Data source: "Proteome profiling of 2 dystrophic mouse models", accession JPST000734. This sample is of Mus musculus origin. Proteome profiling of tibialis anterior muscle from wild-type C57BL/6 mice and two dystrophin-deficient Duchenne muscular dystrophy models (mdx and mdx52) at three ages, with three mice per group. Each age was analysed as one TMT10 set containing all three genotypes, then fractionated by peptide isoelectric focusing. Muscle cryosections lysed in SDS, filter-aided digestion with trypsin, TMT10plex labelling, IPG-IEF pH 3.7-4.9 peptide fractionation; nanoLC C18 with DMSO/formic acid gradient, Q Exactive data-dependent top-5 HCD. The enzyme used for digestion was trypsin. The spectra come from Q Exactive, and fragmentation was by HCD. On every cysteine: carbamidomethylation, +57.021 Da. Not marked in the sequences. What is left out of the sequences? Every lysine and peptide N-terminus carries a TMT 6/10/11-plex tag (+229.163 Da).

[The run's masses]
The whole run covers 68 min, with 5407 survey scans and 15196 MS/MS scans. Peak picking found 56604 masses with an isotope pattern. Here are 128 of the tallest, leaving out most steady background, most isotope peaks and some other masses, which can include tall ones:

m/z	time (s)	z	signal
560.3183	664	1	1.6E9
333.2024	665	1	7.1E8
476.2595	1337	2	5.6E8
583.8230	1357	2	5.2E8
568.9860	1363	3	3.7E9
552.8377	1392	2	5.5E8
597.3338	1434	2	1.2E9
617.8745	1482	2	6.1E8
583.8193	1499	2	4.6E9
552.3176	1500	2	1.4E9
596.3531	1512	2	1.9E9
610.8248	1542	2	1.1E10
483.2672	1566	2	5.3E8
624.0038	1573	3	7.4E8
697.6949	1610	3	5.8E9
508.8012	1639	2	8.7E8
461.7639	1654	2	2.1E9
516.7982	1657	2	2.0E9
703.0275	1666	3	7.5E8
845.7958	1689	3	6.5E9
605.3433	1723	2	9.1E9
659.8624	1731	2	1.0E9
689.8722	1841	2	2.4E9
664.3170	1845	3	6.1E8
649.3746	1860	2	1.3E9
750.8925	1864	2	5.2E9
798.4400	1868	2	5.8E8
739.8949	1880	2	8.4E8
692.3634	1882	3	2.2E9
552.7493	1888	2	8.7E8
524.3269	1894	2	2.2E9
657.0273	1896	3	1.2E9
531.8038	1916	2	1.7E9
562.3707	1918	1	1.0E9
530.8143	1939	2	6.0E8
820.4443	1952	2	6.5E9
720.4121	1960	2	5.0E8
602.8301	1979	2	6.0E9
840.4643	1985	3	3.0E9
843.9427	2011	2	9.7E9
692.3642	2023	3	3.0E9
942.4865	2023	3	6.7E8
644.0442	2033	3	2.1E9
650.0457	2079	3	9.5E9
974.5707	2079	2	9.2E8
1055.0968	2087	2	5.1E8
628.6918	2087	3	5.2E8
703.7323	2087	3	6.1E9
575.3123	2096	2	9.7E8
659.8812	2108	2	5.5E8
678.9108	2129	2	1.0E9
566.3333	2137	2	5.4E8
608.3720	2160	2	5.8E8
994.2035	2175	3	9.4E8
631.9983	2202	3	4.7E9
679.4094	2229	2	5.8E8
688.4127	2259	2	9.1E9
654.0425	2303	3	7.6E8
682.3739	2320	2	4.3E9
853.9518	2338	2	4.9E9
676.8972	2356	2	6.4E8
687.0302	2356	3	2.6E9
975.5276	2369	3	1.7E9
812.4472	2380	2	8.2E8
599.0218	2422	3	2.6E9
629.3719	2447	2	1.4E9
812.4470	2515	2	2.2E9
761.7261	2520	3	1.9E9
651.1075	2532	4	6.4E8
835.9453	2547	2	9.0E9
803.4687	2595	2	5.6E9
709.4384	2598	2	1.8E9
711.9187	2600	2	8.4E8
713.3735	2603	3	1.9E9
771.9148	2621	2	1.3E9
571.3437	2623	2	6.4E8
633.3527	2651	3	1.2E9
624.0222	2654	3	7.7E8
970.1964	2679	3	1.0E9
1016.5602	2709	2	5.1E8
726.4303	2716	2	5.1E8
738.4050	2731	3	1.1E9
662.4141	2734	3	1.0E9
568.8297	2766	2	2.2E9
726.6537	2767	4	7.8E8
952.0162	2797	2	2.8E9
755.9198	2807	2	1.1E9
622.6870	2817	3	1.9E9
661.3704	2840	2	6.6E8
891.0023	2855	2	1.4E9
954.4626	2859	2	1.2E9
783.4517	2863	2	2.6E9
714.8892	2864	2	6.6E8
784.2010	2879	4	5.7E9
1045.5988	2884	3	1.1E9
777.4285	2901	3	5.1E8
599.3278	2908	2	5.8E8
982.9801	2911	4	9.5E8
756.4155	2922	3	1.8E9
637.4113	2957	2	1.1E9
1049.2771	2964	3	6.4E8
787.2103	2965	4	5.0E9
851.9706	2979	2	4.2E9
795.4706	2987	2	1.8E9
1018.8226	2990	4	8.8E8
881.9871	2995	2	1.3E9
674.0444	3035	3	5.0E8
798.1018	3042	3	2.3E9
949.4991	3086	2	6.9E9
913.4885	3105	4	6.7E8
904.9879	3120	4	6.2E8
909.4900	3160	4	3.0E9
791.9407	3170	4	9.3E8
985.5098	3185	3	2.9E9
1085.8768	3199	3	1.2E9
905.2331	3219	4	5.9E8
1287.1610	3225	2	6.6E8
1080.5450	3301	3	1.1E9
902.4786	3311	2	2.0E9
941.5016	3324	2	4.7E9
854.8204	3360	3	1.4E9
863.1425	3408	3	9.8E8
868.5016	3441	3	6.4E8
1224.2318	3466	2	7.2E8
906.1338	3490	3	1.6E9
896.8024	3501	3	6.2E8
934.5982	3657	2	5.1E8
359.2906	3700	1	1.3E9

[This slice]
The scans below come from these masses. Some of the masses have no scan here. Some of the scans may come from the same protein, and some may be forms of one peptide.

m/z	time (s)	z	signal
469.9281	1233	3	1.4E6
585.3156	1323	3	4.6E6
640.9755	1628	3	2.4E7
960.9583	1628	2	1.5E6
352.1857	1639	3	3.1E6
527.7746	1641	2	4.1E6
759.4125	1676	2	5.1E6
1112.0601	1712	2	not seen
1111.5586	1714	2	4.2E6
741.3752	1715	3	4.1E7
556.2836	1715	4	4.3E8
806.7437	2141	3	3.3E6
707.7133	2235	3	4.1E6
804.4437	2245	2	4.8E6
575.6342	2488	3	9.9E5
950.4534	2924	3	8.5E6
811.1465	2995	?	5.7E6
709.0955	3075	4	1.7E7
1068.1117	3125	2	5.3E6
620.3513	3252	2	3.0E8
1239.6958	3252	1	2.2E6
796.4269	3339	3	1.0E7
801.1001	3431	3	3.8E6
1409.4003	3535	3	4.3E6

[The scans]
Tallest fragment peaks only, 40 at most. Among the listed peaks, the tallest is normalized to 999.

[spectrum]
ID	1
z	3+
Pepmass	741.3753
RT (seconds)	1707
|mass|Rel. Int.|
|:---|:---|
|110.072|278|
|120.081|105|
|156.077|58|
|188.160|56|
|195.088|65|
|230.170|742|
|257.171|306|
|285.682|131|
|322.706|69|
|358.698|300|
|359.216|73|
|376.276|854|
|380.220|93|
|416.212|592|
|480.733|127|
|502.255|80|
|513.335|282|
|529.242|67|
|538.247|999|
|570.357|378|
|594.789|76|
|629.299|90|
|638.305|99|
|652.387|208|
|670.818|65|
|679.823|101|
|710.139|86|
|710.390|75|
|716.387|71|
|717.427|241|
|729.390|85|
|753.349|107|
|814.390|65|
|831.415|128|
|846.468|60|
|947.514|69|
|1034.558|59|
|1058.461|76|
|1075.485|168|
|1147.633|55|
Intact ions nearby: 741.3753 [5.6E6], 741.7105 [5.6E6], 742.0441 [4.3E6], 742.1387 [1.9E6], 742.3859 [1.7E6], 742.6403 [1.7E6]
Possible identities:
1. ASRGDDEDISTEFGHK | 0.99
Protein: Histidine-rich calcium-binding protein (Hrc, Q9WVE4)
Peak assignments: 376.276 -> y1 +K, 513.335 -> y2 +H, 257.171 -> y2²⁺, 570.357 -> y3 +G, 285.682 -> y3²⁺, 717.427 -> y4 +F, 359.216 -> y4²⁺, 846.468 -> y5 +E, 947.514 -> y6 +T, 1147.633 -> y8 +IS, 716.387 -> b5, 358.698 -> b5²⁺, 831.415 -> b6 +D, 416.212 -> b6²⁺, 480.733 -> b7²⁺ +E, 1075.485 -> b8 +D, 538.247 -> b8²⁺, 594.789 -> b9²⁺ +I, 638.305 -> b10²⁺ +S, 753.349 -> b12²⁺ +TE, 814.390 -> b6-NH3, 1058.461 -> b8-NH3, 529.242 -> b8-H2O²⁺, 629.299 -> b10-H2O²⁺, 679.823 -> b11-H2O²⁺, 195.088 -> internal GH, 110.072 -> imm(H), 120.081 -> imm(F), 230.170 -> cleaved tag

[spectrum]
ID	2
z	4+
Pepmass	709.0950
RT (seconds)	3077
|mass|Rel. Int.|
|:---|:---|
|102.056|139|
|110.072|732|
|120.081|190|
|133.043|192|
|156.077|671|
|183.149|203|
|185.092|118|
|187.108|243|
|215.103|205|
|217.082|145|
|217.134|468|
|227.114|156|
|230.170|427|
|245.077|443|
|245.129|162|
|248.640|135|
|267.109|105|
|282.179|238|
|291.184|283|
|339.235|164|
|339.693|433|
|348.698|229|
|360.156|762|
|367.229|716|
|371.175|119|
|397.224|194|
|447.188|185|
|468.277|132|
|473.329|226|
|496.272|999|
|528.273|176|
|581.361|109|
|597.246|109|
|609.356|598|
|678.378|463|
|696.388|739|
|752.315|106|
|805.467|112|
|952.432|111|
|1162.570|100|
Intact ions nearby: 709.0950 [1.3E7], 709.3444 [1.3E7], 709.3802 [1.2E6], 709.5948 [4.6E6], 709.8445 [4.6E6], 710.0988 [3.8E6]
Possible identities:
1. HEISPFDVDEICPISLHEMQAH | 0.99
Protein: AMP deaminase 1 (Ampd1, Q3V1D3)
Peak assignments: 156.077 -> y1 +H, 227.114 -> y2 +A, 752.315 -> y6, 952.432 -> y8 +SL, 1162.570 -> y10 +PI, 367.229 -> b1 +H, 496.272 -> b2 +E, 248.640 -> b2²⁺, 609.356 -> b3 +I, 696.388 -> b4 +S, 348.698 -> b4²⁺, 397.224 -> b5²⁺ +P, 528.273 -> b7²⁺ +FD, 597.246 -> y5-H2O, 678.378 -> b4-H2O, 339.693 -> b4-H2O²⁺, 339.235 -> a1, 468.277 -> a2, 581.361 -> a3, 185.092 -> internal SP, 187.108 -> internal DV-CO, 215.103 -> internal DV, 217.082 -> internal DE-CO, 217.134 -> internal PF-CO, 245.077 -> internal DE, 245.129 -> internal PF, 267.109 -> internal HE, 360.156 -> internal PFD, 371.175 -> internal ICP, 447.188 -> internal SPFD, 102.056 -> imm(E), 110.072 -> imm(H), 120.081 -> imm(F), 133.043 -> imm(C(cam)), 230.170 -> cleaved tag

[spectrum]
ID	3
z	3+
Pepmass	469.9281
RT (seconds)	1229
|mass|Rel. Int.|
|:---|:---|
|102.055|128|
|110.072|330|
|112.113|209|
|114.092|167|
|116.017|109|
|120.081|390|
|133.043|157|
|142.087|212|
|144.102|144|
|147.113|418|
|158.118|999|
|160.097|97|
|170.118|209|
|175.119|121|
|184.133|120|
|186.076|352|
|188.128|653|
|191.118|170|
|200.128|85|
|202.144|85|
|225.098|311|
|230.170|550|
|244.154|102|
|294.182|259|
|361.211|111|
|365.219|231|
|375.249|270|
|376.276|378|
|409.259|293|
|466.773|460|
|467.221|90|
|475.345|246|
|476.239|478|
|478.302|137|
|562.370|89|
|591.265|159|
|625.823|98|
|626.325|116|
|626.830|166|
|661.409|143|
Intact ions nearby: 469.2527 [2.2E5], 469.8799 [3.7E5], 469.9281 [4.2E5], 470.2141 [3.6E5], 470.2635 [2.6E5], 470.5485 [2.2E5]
Possible identities:
1. MDDRGEVK | 0.99
Protein: Regulator of MON1-CCZ1 complex (Rmc1, Q8VC42)
Peak assignments: 376.276 -> y1 +K, 475.345 -> y2 +V, 661.409 -> y4 +GE, 409.259 -> y5²⁺ +R, 466.773 -> y6²⁺ +D, 361.211 -> b1 +M, 476.239 -> b2 +D, 591.265 -> b3 +D, 467.221 -> b6²⁺ +RGE, 294.182 -> y3-NH3²⁺, 102.055 -> imm(E), 230.170 -> cleaved tag

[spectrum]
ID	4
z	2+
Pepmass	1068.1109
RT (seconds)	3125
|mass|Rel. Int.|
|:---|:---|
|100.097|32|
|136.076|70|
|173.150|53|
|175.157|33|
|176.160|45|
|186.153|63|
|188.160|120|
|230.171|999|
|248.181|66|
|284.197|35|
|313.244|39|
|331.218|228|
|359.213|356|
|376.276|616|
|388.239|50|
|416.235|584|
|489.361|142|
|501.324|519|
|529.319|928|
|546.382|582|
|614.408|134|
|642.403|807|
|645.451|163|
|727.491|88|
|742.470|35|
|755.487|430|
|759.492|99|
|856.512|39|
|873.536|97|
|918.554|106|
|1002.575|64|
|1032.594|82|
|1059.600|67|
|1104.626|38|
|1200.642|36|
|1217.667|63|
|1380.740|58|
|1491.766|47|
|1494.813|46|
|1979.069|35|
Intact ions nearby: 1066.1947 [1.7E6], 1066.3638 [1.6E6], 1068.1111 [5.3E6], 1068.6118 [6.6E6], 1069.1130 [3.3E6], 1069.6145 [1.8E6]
Possible identities:
1. EGLLLYNTENNVGLK | 0.99
Protein: Tetraspanin-9 (Tspan9, Q8BJU2)
Peak assignments: 376.276 -> y1 +K, 489.361 -> y2 +L, 546.382 -> y3 +G, 645.451 -> y4 +V, 759.492 -> y5 +N, 873.536 -> y6 +N, 1002.575 -> y7 +E, 1217.667 -> y9 +NT, 1380.740 -> y10 +Y, 359.213 -> b1 +E, 416.235 -> b2 +G, 529.319 -> b3 +L, 642.403 -> b4 +L, 755.487 -> b5 +L, 918.554 -> b6 +Y, 1032.594 -> b7 +N, 742.470 -> y5-NH3, 856.512 -> y6-NH3, 1200.642 -> y9-NH3, 331.218 -> a1, 388.239 -> a2, 501.324 -> a3, 614.408 -> a4, 727.491 -> a5, 1059.600 -> precursor-NH3²⁺, 284.197 -> internal GLL, 136.076 -> imm(Y), 230.171 -> cleaved tag

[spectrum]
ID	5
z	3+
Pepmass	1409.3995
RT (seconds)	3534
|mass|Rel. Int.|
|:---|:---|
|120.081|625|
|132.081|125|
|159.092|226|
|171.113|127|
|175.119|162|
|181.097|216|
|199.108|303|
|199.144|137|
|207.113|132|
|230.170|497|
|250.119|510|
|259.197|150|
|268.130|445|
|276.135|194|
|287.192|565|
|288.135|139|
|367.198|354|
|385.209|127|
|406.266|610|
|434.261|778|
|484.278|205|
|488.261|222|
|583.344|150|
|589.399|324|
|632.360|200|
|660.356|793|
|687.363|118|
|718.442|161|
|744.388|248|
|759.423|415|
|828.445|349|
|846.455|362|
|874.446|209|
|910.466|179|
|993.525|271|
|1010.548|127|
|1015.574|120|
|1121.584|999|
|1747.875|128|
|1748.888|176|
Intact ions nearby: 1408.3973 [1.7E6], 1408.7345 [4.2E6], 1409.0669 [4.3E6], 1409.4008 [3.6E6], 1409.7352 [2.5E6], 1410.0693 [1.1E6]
Possible identities:
1. GFPEVSFQPTSVVVVTWESVAPYGGPSSSPAEEGKR with an M+3 precursor | 0.90
Protein: Nidogen-1 (Nid1, P10493)
Peak assignments: 175.119 -> y1 +R, 589.399 -> y3 +GK, 718.442 -> y4 +E, 1015.574 -> y7 +PAE, 687.363 -> y11²⁺, 744.388 -> y13²⁺ +GG, 1747.875 -> y15 +PY, 874.446 -> y15²⁺, 287.192 -> b1 +G, 434.261 -> b2 +F, 660.356 -> b4 +PE, 759.423 -> b5 +V, 846.455 -> b6 +S, 993.525 -> b7 +F, 1121.584 -> b8 +Q, 828.445 -> b6-H2O, 259.197 -> a1, 406.266 -> a2, 632.360 -> a4, 171.113 -> internal VA, 181.097 -> internal PT-H2O, 199.108 -> internal PT, 199.144 -> internal VV, 276.135 -> internal FQ, 288.135 -> internal TW, 385.209 -> internal PTSV, 484.278 -> internal PTSVV, 583.344 -> internal PTSVVV, 120.081 -> imm(F), 159.092 -> imm(W), 230.170 -> cleaved tag, 1748.888 -> y15+i

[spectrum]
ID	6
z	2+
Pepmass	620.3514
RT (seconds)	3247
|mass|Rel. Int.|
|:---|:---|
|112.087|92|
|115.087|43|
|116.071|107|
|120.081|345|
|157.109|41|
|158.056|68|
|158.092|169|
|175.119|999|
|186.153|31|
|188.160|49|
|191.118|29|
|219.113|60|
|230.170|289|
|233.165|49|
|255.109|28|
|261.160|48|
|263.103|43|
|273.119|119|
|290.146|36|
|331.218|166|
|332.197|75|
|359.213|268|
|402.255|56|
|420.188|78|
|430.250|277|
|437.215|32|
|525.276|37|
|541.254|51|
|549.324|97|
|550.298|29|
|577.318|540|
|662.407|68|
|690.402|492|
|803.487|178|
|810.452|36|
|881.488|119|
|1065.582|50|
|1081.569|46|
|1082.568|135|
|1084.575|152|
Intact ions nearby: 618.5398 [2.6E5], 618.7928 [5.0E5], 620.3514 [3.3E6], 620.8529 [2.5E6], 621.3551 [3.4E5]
Possible identities:
1. EAFLLFDR | 0.99
Protein: Myosin light chain 1/3, skeletal muscle isoform (Myl1, P05977) (or a close relative)
Peak assignments: 175.119 -> y1 +R, 290.146 -> y2 +D, 437.215 -> y3 +F, 550.298 -> y4 +L, 332.197 -> y5²⁺ +L, 810.452 -> y6 +F, 881.488 -> y7 +A, 359.213 -> b1 +E, 430.250 -> b2 +A, 577.318 -> b3 +F, 690.402 -> b4 +L, 803.487 -> b5 +L, 1065.582 -> b7 +FD, 157.109 -> y1-H2O, 158.092 -> y1-NH3, 273.119 -> y2-NH3, 420.188 -> y3-NH3, 331.218 -> a1, 402.255 -> a2, 549.324 -> a3, 662.407 -> a4, 191.118 -> internal AF-CO, 219.113 -> internal AF, 233.165 -> internal FL-CO, 261.160 -> internal FL, 263.103 -> internal FD, 112.087 -> imm(R-NH3), 120.081 -> imm(F), 230.170 -> cleaved tag

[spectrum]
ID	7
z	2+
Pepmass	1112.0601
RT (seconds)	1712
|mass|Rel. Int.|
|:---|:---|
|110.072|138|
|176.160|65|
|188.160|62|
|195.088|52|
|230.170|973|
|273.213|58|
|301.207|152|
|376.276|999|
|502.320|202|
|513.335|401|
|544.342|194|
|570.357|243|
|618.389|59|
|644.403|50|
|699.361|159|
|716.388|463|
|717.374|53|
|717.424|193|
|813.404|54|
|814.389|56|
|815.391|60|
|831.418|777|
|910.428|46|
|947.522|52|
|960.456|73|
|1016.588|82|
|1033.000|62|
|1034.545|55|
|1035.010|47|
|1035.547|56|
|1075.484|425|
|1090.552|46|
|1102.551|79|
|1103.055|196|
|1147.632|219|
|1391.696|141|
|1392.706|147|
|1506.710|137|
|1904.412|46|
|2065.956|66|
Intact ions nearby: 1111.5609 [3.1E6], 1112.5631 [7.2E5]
Possible identities:
1. ASRGDDEDISTEFGHK with an M+1 precursor | 0.99
Protein: Histidine-rich calcium-binding protein (Hrc, Q9WVE4)
Peak assignments: 376.276 -> y1 +K, 513.335 -> y2 +H, 570.357 -> y3 +G, 717.424 -> y4 +F, 947.522 -> y6 +TE, 1034.545 -> y7 +S, 1147.632 -> y8 +I, 1391.696 -> y10 +ED, 301.207 -> b1 +A, 544.342 -> b3 +SR, 716.388 -> b5 +GD, 831.418 -> b6 +D, 960.456 -> b7 +E, 1075.484 -> b8 +D, 699.361 -> b5-NH3, 813.404 -> b6-H2O, 814.389 -> b6-NH3, 273.213 -> a1, 1102.551 -> precursor-H2O²⁺, 1103.055 -> precursor-NH3²⁺, 195.088 -> internal GH, 110.072 -> imm(H), 230.170 -> cleaved tag, 815.391 -> b6-NH3+i, 1035.547 -> y7+i, 1392.706 -> y10+i

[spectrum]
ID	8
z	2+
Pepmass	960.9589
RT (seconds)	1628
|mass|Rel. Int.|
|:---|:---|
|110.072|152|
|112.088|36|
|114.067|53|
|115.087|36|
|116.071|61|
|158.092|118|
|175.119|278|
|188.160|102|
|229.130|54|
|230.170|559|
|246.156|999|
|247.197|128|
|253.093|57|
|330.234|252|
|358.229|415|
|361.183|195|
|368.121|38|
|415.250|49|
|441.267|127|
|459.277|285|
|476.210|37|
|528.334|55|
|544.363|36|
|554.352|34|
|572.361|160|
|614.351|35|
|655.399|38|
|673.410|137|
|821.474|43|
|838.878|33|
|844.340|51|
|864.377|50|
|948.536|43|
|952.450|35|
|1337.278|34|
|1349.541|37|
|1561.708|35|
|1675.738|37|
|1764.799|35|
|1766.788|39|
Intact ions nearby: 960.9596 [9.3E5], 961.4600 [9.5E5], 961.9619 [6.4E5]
Possible identities:
1. QTITFQECAHDDAR | 0.99
Protein: Nidogen-1 (Nid1, P10493)
Peak assignments: 175.119 -> y1 +R, 246.156 -> y2 +A, 361.183 -> y3 +D, 476.210 -> y4 +D, 844.340 -> y7 +CAH, 358.229 -> b1 +Q, 459.277 -> b2 +T, 572.361 -> b3 +I, 673.410 -> b4 +T, 948.536 -> b6 +FQ, 158.092 -> y1-NH3, 229.130 -> y2-NH3, 441.267 -> b2-H2O, 554.352 -> b3-H2O, 655.399 -> b4-H2O, 330.234 -> a1, 544.363 -> a3, 952.450 -> precursor-NH3²⁺, 253.093 -> internal HD, 368.121 -> internal HDD, 110.072 -> imm(H), 112.088 -> imm(R-NH3), 230.170 -> cleaved tag

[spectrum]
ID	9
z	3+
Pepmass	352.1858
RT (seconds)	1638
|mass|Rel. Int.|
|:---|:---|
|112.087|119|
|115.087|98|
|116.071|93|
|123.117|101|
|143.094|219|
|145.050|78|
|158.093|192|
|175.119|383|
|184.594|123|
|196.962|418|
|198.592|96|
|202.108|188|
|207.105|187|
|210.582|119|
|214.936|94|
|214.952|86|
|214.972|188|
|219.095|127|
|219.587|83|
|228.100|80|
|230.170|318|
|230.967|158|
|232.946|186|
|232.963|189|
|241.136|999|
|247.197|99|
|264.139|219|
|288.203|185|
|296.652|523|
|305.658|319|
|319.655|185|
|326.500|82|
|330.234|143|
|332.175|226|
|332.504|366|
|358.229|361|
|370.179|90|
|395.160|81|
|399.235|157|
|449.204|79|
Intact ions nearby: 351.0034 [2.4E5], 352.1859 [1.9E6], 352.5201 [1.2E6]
Possible identities:
1. SSSM[Oxidation]EIR | 0.90
Protein: Guanine nucleotide exchange factor for Rab-3A (Rab3il1, Q8VDV3)
Peak assignments: 175.119 -> y1 +R, 288.203 -> y2 +I, 158.093 -> y1-NH3, 399.235 -> y3-H2O, 112.087 -> imm(R-NH3), 230.170 -> cleaved tag

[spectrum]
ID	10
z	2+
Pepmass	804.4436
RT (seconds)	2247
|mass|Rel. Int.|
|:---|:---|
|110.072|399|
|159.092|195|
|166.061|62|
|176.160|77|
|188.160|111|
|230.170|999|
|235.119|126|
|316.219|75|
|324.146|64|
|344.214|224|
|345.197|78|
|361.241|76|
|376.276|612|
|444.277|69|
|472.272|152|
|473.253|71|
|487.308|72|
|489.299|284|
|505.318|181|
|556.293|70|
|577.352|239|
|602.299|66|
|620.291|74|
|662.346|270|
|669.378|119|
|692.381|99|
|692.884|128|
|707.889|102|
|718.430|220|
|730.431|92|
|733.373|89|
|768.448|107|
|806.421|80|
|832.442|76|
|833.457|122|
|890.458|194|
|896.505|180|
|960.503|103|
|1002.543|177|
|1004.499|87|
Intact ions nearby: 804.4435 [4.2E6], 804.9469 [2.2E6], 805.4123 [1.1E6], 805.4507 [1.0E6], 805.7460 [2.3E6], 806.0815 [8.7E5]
Possible identities:
1. NQW[Trp->Kynurenin]IDNVEK | 0.90
Protein: Vinculin (Vcl, Q64727)
Peak assignments: 376.276 -> y1 +K, 505.318 -> y2 +E, 718.430 -> y4 +NV, 833.457 -> y5 +D, 344.214 -> b1 +N, 472.272 -> b2 +Q, 662.346 -> b3 +W[Trp->Kynurenin], 890.458 -> b5 +ID, 1004.499 -> b6 +N, 487.308 -> y2-H2O, 316.219 -> a1, 444.277 -> a2, 159.092 -> imm(W), 230.170 -> cleaved tag

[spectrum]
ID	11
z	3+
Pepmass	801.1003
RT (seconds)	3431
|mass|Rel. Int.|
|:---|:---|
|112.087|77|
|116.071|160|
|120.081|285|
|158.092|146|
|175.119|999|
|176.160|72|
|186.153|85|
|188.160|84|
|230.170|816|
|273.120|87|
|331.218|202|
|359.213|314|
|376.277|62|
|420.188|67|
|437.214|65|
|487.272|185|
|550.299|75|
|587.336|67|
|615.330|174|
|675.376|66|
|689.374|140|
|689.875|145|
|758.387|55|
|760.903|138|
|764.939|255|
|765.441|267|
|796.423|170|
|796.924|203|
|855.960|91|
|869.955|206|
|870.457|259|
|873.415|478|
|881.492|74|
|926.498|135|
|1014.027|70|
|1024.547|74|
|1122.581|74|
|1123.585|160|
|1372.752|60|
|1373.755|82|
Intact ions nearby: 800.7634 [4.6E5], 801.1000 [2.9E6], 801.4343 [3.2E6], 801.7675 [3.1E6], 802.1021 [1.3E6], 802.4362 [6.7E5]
Compared with scan 6, the neutral mass is about 1161.59 Da heavier. The peaks in common include that scan's b1, y1, y3, y4 and y7.
Possible identities:
1. EQQE[Methyl]DFKE[Methyl]AFLLFDR | 0.90
Protein: Myosin light chain 1/3, skeletal muscle isoform (Myl1, P05977)
Peak assignments: 175.119 -> y1 +R, 437.214 -> y3 +FD, 550.299 -> y4 +L, 881.492 -> y7 +AFL, 1024.547 -> y8 +E[Methyl], 764.939 -> y10²⁺ +FK, 359.213 -> b1 +E, 487.272 -> b2 +Q, 615.330 -> b3 +Q, 758.387 -> b4 +E[Methyl], 873.415 -> b5 +D, 689.374 -> b7²⁺ +FK, 760.903 -> b8²⁺ +E[Methyl], 796.423 -> b9²⁺ +A, 869.955 -> b10²⁺ +F, 926.498 -> b11²⁺ +L, 158.092 -> y1-NH3, 273.120 -> y2-NH3, 420.188 -> y3-NH3, 331.218 -> a1, 587.336 -> a3, 112.087 -> imm(R-NH3), 120.081 -> imm(F), 230.170 -> cleaved tag, 689.875 -> b7²⁺+i, 765.441 -> y10²⁺+i, 796.924 -> b9²⁺+i, 870.457 -> b10²⁺+i

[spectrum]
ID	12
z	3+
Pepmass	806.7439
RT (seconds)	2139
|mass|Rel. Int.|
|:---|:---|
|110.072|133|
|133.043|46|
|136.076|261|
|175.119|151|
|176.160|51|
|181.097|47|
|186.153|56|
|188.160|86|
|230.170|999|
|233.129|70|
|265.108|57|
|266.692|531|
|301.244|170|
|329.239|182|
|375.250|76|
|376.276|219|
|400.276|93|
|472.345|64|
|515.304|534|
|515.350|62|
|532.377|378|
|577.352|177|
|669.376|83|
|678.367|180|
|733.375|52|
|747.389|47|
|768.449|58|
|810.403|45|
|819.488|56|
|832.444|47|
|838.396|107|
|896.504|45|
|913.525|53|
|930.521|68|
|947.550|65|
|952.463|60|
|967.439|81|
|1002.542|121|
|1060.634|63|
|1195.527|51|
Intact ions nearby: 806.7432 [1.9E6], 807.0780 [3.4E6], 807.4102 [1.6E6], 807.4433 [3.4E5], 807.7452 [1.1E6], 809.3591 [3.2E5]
Possible identities:
1. VADYCENNYIQATDKR | 0.99
Protein: Abl interactor 1 (Abi1, Q8CBW3)
Peak assignments: 175.119 -> y1 +R, 532.377 -> y2 +K, 266.692 -> y2²⁺, 819.488 -> y5 +ATD, 947.550 -> y6 +Q, 1060.634 -> y7 +I, 669.376 -> y9²⁺ +NY, 952.463 -> y13²⁺, 329.239 -> b1 +V, 400.276 -> b2 +A, 515.304 -> b3 +D, 678.367 -> b4 +Y, 838.396 -> b5 +C, 967.439 -> b6 +E, 1195.527 -> b8 +NN, 515.350 -> y2-NH3, 930.521 -> y6-NH3, 301.244 -> a1, 810.403 -> a5, 133.043 -> imm(C(cam)), 136.076 -> imm(Y), 230.170 -> cleaved tag

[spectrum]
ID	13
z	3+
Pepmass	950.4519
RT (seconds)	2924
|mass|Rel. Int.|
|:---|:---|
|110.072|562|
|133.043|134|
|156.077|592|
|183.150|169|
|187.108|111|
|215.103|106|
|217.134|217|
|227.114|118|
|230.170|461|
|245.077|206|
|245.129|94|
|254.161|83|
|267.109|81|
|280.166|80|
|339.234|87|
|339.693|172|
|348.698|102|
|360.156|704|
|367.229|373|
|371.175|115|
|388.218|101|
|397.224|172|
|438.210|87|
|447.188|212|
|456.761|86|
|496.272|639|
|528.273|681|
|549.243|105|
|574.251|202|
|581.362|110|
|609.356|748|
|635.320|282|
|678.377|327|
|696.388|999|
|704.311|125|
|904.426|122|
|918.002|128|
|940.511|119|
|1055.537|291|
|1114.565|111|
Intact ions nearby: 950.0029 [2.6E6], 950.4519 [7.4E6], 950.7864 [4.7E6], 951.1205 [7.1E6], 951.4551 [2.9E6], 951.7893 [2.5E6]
Against scan 2, this peptide measures about 15.98 Da heavier. Shared peaks include that scan's b2, b3, b4, b4²⁺, b5²⁺, b7²⁺, y1 and y2.
Possible identities:
1. HEISPFDVDEICPISLHEM[Oxidation]QAH | 0.80
Protein: AMP deaminase 1 (Ampd1, Q3V1D3), if the peptide is right
Peak assignments: 156.077 -> y1 +H, 227.114 -> y2 +A, 367.229 -> b1 +H, 496.272 -> b2 +E, 609.356 -> b3 +I, 696.388 -> b4 +S, 348.698 -> b4²⁺, 397.224 -> b5²⁺ +P, 940.511 -> b6 +F, 1055.537 -> b7 +D, 528.273 -> b7²⁺, 635.320 -> b9²⁺ +VD, 438.210 -> y4-CH4SO, 704.311 -> y6-CH4SO, 904.426 -> y8-CH4SO, 1114.565 -> y10-CH4SO, 678.377 -> b4-H2O, 339.693 -> b4-H2O²⁺, 388.218 -> b5-H2O²⁺, 339.234 -> a1, 581.362 -> a3, 187.108 -> internal DV-CO, 215.103 -> internal DV, 217.134 -> internal PF-CO, 245.077 -> internal DE, 245.129 -> internal PF, 267.109 -> internal HE, 360.156 -> internal PFD, 371.175 -> internal ICP, 447.188 -> internal SPFD, 574.251 -> internal PFDVD, 110.072 -> imm(H), 133.043 -> imm(C(cam)), 230.170 -> cleaved tag

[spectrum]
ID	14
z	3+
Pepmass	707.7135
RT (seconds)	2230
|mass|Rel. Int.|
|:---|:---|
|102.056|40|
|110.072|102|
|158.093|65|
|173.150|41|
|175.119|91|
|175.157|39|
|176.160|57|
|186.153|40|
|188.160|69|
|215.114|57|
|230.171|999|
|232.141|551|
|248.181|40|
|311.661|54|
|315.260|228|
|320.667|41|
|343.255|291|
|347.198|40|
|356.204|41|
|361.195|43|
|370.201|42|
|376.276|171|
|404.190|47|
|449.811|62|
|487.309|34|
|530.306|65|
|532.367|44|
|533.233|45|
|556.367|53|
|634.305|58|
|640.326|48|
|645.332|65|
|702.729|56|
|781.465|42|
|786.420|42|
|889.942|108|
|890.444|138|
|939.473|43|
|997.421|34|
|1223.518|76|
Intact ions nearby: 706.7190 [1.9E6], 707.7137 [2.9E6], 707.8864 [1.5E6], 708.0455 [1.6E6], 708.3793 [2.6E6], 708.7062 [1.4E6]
Possible identities:
1. LPTKPETSFEEGDGR | 0.99
Protein: Liprin-beta-1 (Ppfibp1, Q8C8U0)
Peak assignments: 175.119 -> y1 +R, 232.141 -> y2 +G, 404.190 -> y4 +GD, 533.233 -> y5 +E, 997.421 -> y9, 1223.518 -> y11 +PE, 889.942 -> y14²⁺ +PTK, 343.255 -> b1 +L, 449.811 -> b4²⁺ +PTK, 158.093 -> y1-NH3, 215.114 -> y2-NH3, 315.260 -> a1, 556.367 -> internal PTK, 102.056 -> imm(E), 230.171 -> cleaved tag, 890.444 -> y14²⁺+i

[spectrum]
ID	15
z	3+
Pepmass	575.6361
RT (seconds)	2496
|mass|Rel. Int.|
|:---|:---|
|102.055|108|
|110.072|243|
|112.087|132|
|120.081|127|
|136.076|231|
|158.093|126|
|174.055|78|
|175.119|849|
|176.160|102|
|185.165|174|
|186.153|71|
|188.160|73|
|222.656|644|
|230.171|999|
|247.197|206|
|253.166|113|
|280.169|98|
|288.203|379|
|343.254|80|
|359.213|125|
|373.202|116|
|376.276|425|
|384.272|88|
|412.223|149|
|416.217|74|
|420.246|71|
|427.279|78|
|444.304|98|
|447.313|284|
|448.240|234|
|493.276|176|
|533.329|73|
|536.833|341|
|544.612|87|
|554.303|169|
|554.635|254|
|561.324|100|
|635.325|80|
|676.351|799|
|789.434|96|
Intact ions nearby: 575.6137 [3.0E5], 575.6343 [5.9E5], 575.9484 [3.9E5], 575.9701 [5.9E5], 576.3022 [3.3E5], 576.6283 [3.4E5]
Possible identities:
1. W[Dioxidation]IDLTM[Oxidation]EDIRR | 0.90
Protein: Phosphatidylinositol transfer protein beta isoform (Pitpnb, P53811)
Peak assignments: 175.119 -> y1 +R, 444.304 -> y3 +IR, 222.656 -> y3²⁺, 280.169 -> y4²⁺ +D, 448.240 -> b1 +W[Dioxidation], 561.324 -> b2 +I, 676.351 -> b3 +D, 789.434 -> b4 +L, 158.093 -> y1-NH3, 427.279 -> y3-NH3, 420.246 -> a1, 533.329 -> a2, 554.303 -> precursor-CH4SO³⁺, 102.055 -> imm(E), 112.087 -> imm(R-NH3), 230.171 -> cleaved tag, 554.635 -> precursor-CH4SO³⁺+i

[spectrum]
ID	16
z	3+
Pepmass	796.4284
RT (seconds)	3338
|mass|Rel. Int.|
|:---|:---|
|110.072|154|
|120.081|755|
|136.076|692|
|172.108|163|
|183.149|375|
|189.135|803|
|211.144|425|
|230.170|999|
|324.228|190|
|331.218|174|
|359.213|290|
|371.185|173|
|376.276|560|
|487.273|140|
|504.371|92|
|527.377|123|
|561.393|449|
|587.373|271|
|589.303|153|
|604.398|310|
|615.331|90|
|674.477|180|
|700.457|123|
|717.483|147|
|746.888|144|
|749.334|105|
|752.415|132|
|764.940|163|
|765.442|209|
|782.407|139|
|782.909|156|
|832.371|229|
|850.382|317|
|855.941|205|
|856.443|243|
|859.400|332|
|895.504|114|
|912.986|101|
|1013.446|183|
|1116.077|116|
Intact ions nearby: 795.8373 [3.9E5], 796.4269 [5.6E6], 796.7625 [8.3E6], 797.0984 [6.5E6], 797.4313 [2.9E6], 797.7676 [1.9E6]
Relative to scan 11, the neutral mass is about 14.02 Da lighter. The peaks in common include that scan's b1, b2, b3 and y10²⁺. Moved by the same mass: that scan's b5 to 859.400.
Possible identities:
1. EQQEDFKEAFLLFDR[Methyl] | 0.90
Protein: Myosin light chain 1/3, skeletal muscle isoform (Myl1, P05977)
Peak assignments: 189.135 -> y1 +R[Methyl], 895.504 -> y7, 764.940 -> y10²⁺ +FKE, 359.213 -> b1 +E, 487.273 -> b2 +Q, 615.331 -> b3 +Q, 859.400 -> b5 +ED, 746.888 -> b8²⁺ +FKE, 782.407 -> b9²⁺ +A, 855.941 -> b10²⁺ +F, 172.108 -> y1-NH3, 331.218 -> a1, 120.081 -> imm(F), 230.170 -> cleaved tag, 765.442 -> y10²⁺+i, 782.909 -> b9²⁺+i, 856.443 -> b10²⁺+i

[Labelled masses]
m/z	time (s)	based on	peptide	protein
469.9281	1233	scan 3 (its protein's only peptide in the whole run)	MDDRGEVK	Rmc1 (rests on one peptide)
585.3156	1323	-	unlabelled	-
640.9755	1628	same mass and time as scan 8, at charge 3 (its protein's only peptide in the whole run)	QTITFQECAHDDAR	Nid1 (rests on one peptide)
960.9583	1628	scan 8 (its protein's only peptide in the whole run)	QTITFQECAHDDAR	Nid1 (rests on one peptide)
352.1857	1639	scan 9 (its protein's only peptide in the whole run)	SSSM[Oxidation]EIR	Rab3il1 (rests on one peptide)
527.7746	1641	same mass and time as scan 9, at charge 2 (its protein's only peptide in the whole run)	SSSM[Oxidation]EIR	Rab3il1 (rests on one peptide)
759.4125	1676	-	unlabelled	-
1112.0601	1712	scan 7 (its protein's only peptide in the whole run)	ASRGDDEDISTEFGHK with an M+1 precursor	Hrc (rests on one peptide)
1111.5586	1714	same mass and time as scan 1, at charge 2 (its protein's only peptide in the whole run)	ASRGDDEDISTEFGHK	Hrc (rests on one peptide)
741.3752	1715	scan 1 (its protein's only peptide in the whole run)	ASRGDDEDISTEFGHK	Hrc (rests on one peptide)
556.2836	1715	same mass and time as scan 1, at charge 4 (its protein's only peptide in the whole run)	ASRGDDEDISTEFGHK	Hrc (rests on one peptide)
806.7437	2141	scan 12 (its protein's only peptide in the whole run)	VADYCENNYIQATDKR	Abi1 (rests on one peptide)
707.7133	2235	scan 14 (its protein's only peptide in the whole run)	LPTKPETSFEEGDGR	Ppfibp1 (rests on one peptide)
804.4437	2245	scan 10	NQW[Trp->Kynurenin]IDNVEK	Vcl
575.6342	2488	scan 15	W[Dioxidation]IDLTM[Oxidation]EDIRR	Pitpnb
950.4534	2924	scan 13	HEISPFDVDEICPISLHEM[Oxidation]QAH (uncertain)	Ampd1, if the peptide is right
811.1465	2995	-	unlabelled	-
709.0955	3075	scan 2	HEISPFDVDEICPISLHEMQAH	Ampd1
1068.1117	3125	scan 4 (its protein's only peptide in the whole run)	EGLLLYNTENNVGLK	Tspan9 (rests on one peptide)
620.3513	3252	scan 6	EAFLLFDR	Myl1 (or a close relative)
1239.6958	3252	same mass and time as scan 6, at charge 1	EAFLLFDR	Myl1 (or a close relative)
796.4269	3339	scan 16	EQQEDFKEAFLLFDR[Methyl]	Myl1
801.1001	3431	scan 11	EQQE[Methyl]DFKE[Methyl]AFLLFDR	Myl1
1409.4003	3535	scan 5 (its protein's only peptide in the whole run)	GFPEVSFQPTSVVVVTWESVAPYGGPSSSPAEEGKR with an M+3 precursor	Nid1 (rests on one peptide)

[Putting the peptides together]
- Scans 5 and 8: 2 peptides of Nidogen-1 (Nid1, P10493). These scans cover residues 141-176 and 609-622 of its 1245 residues.
- Scans 6, 11 and 16: 2 peptides of Myosin light chain 1/3, skeletal muscle isoform (Myl1, P05977). These scans cover residues 44-58 of its 188 residues. 1 of the peptides could also come from a close relative.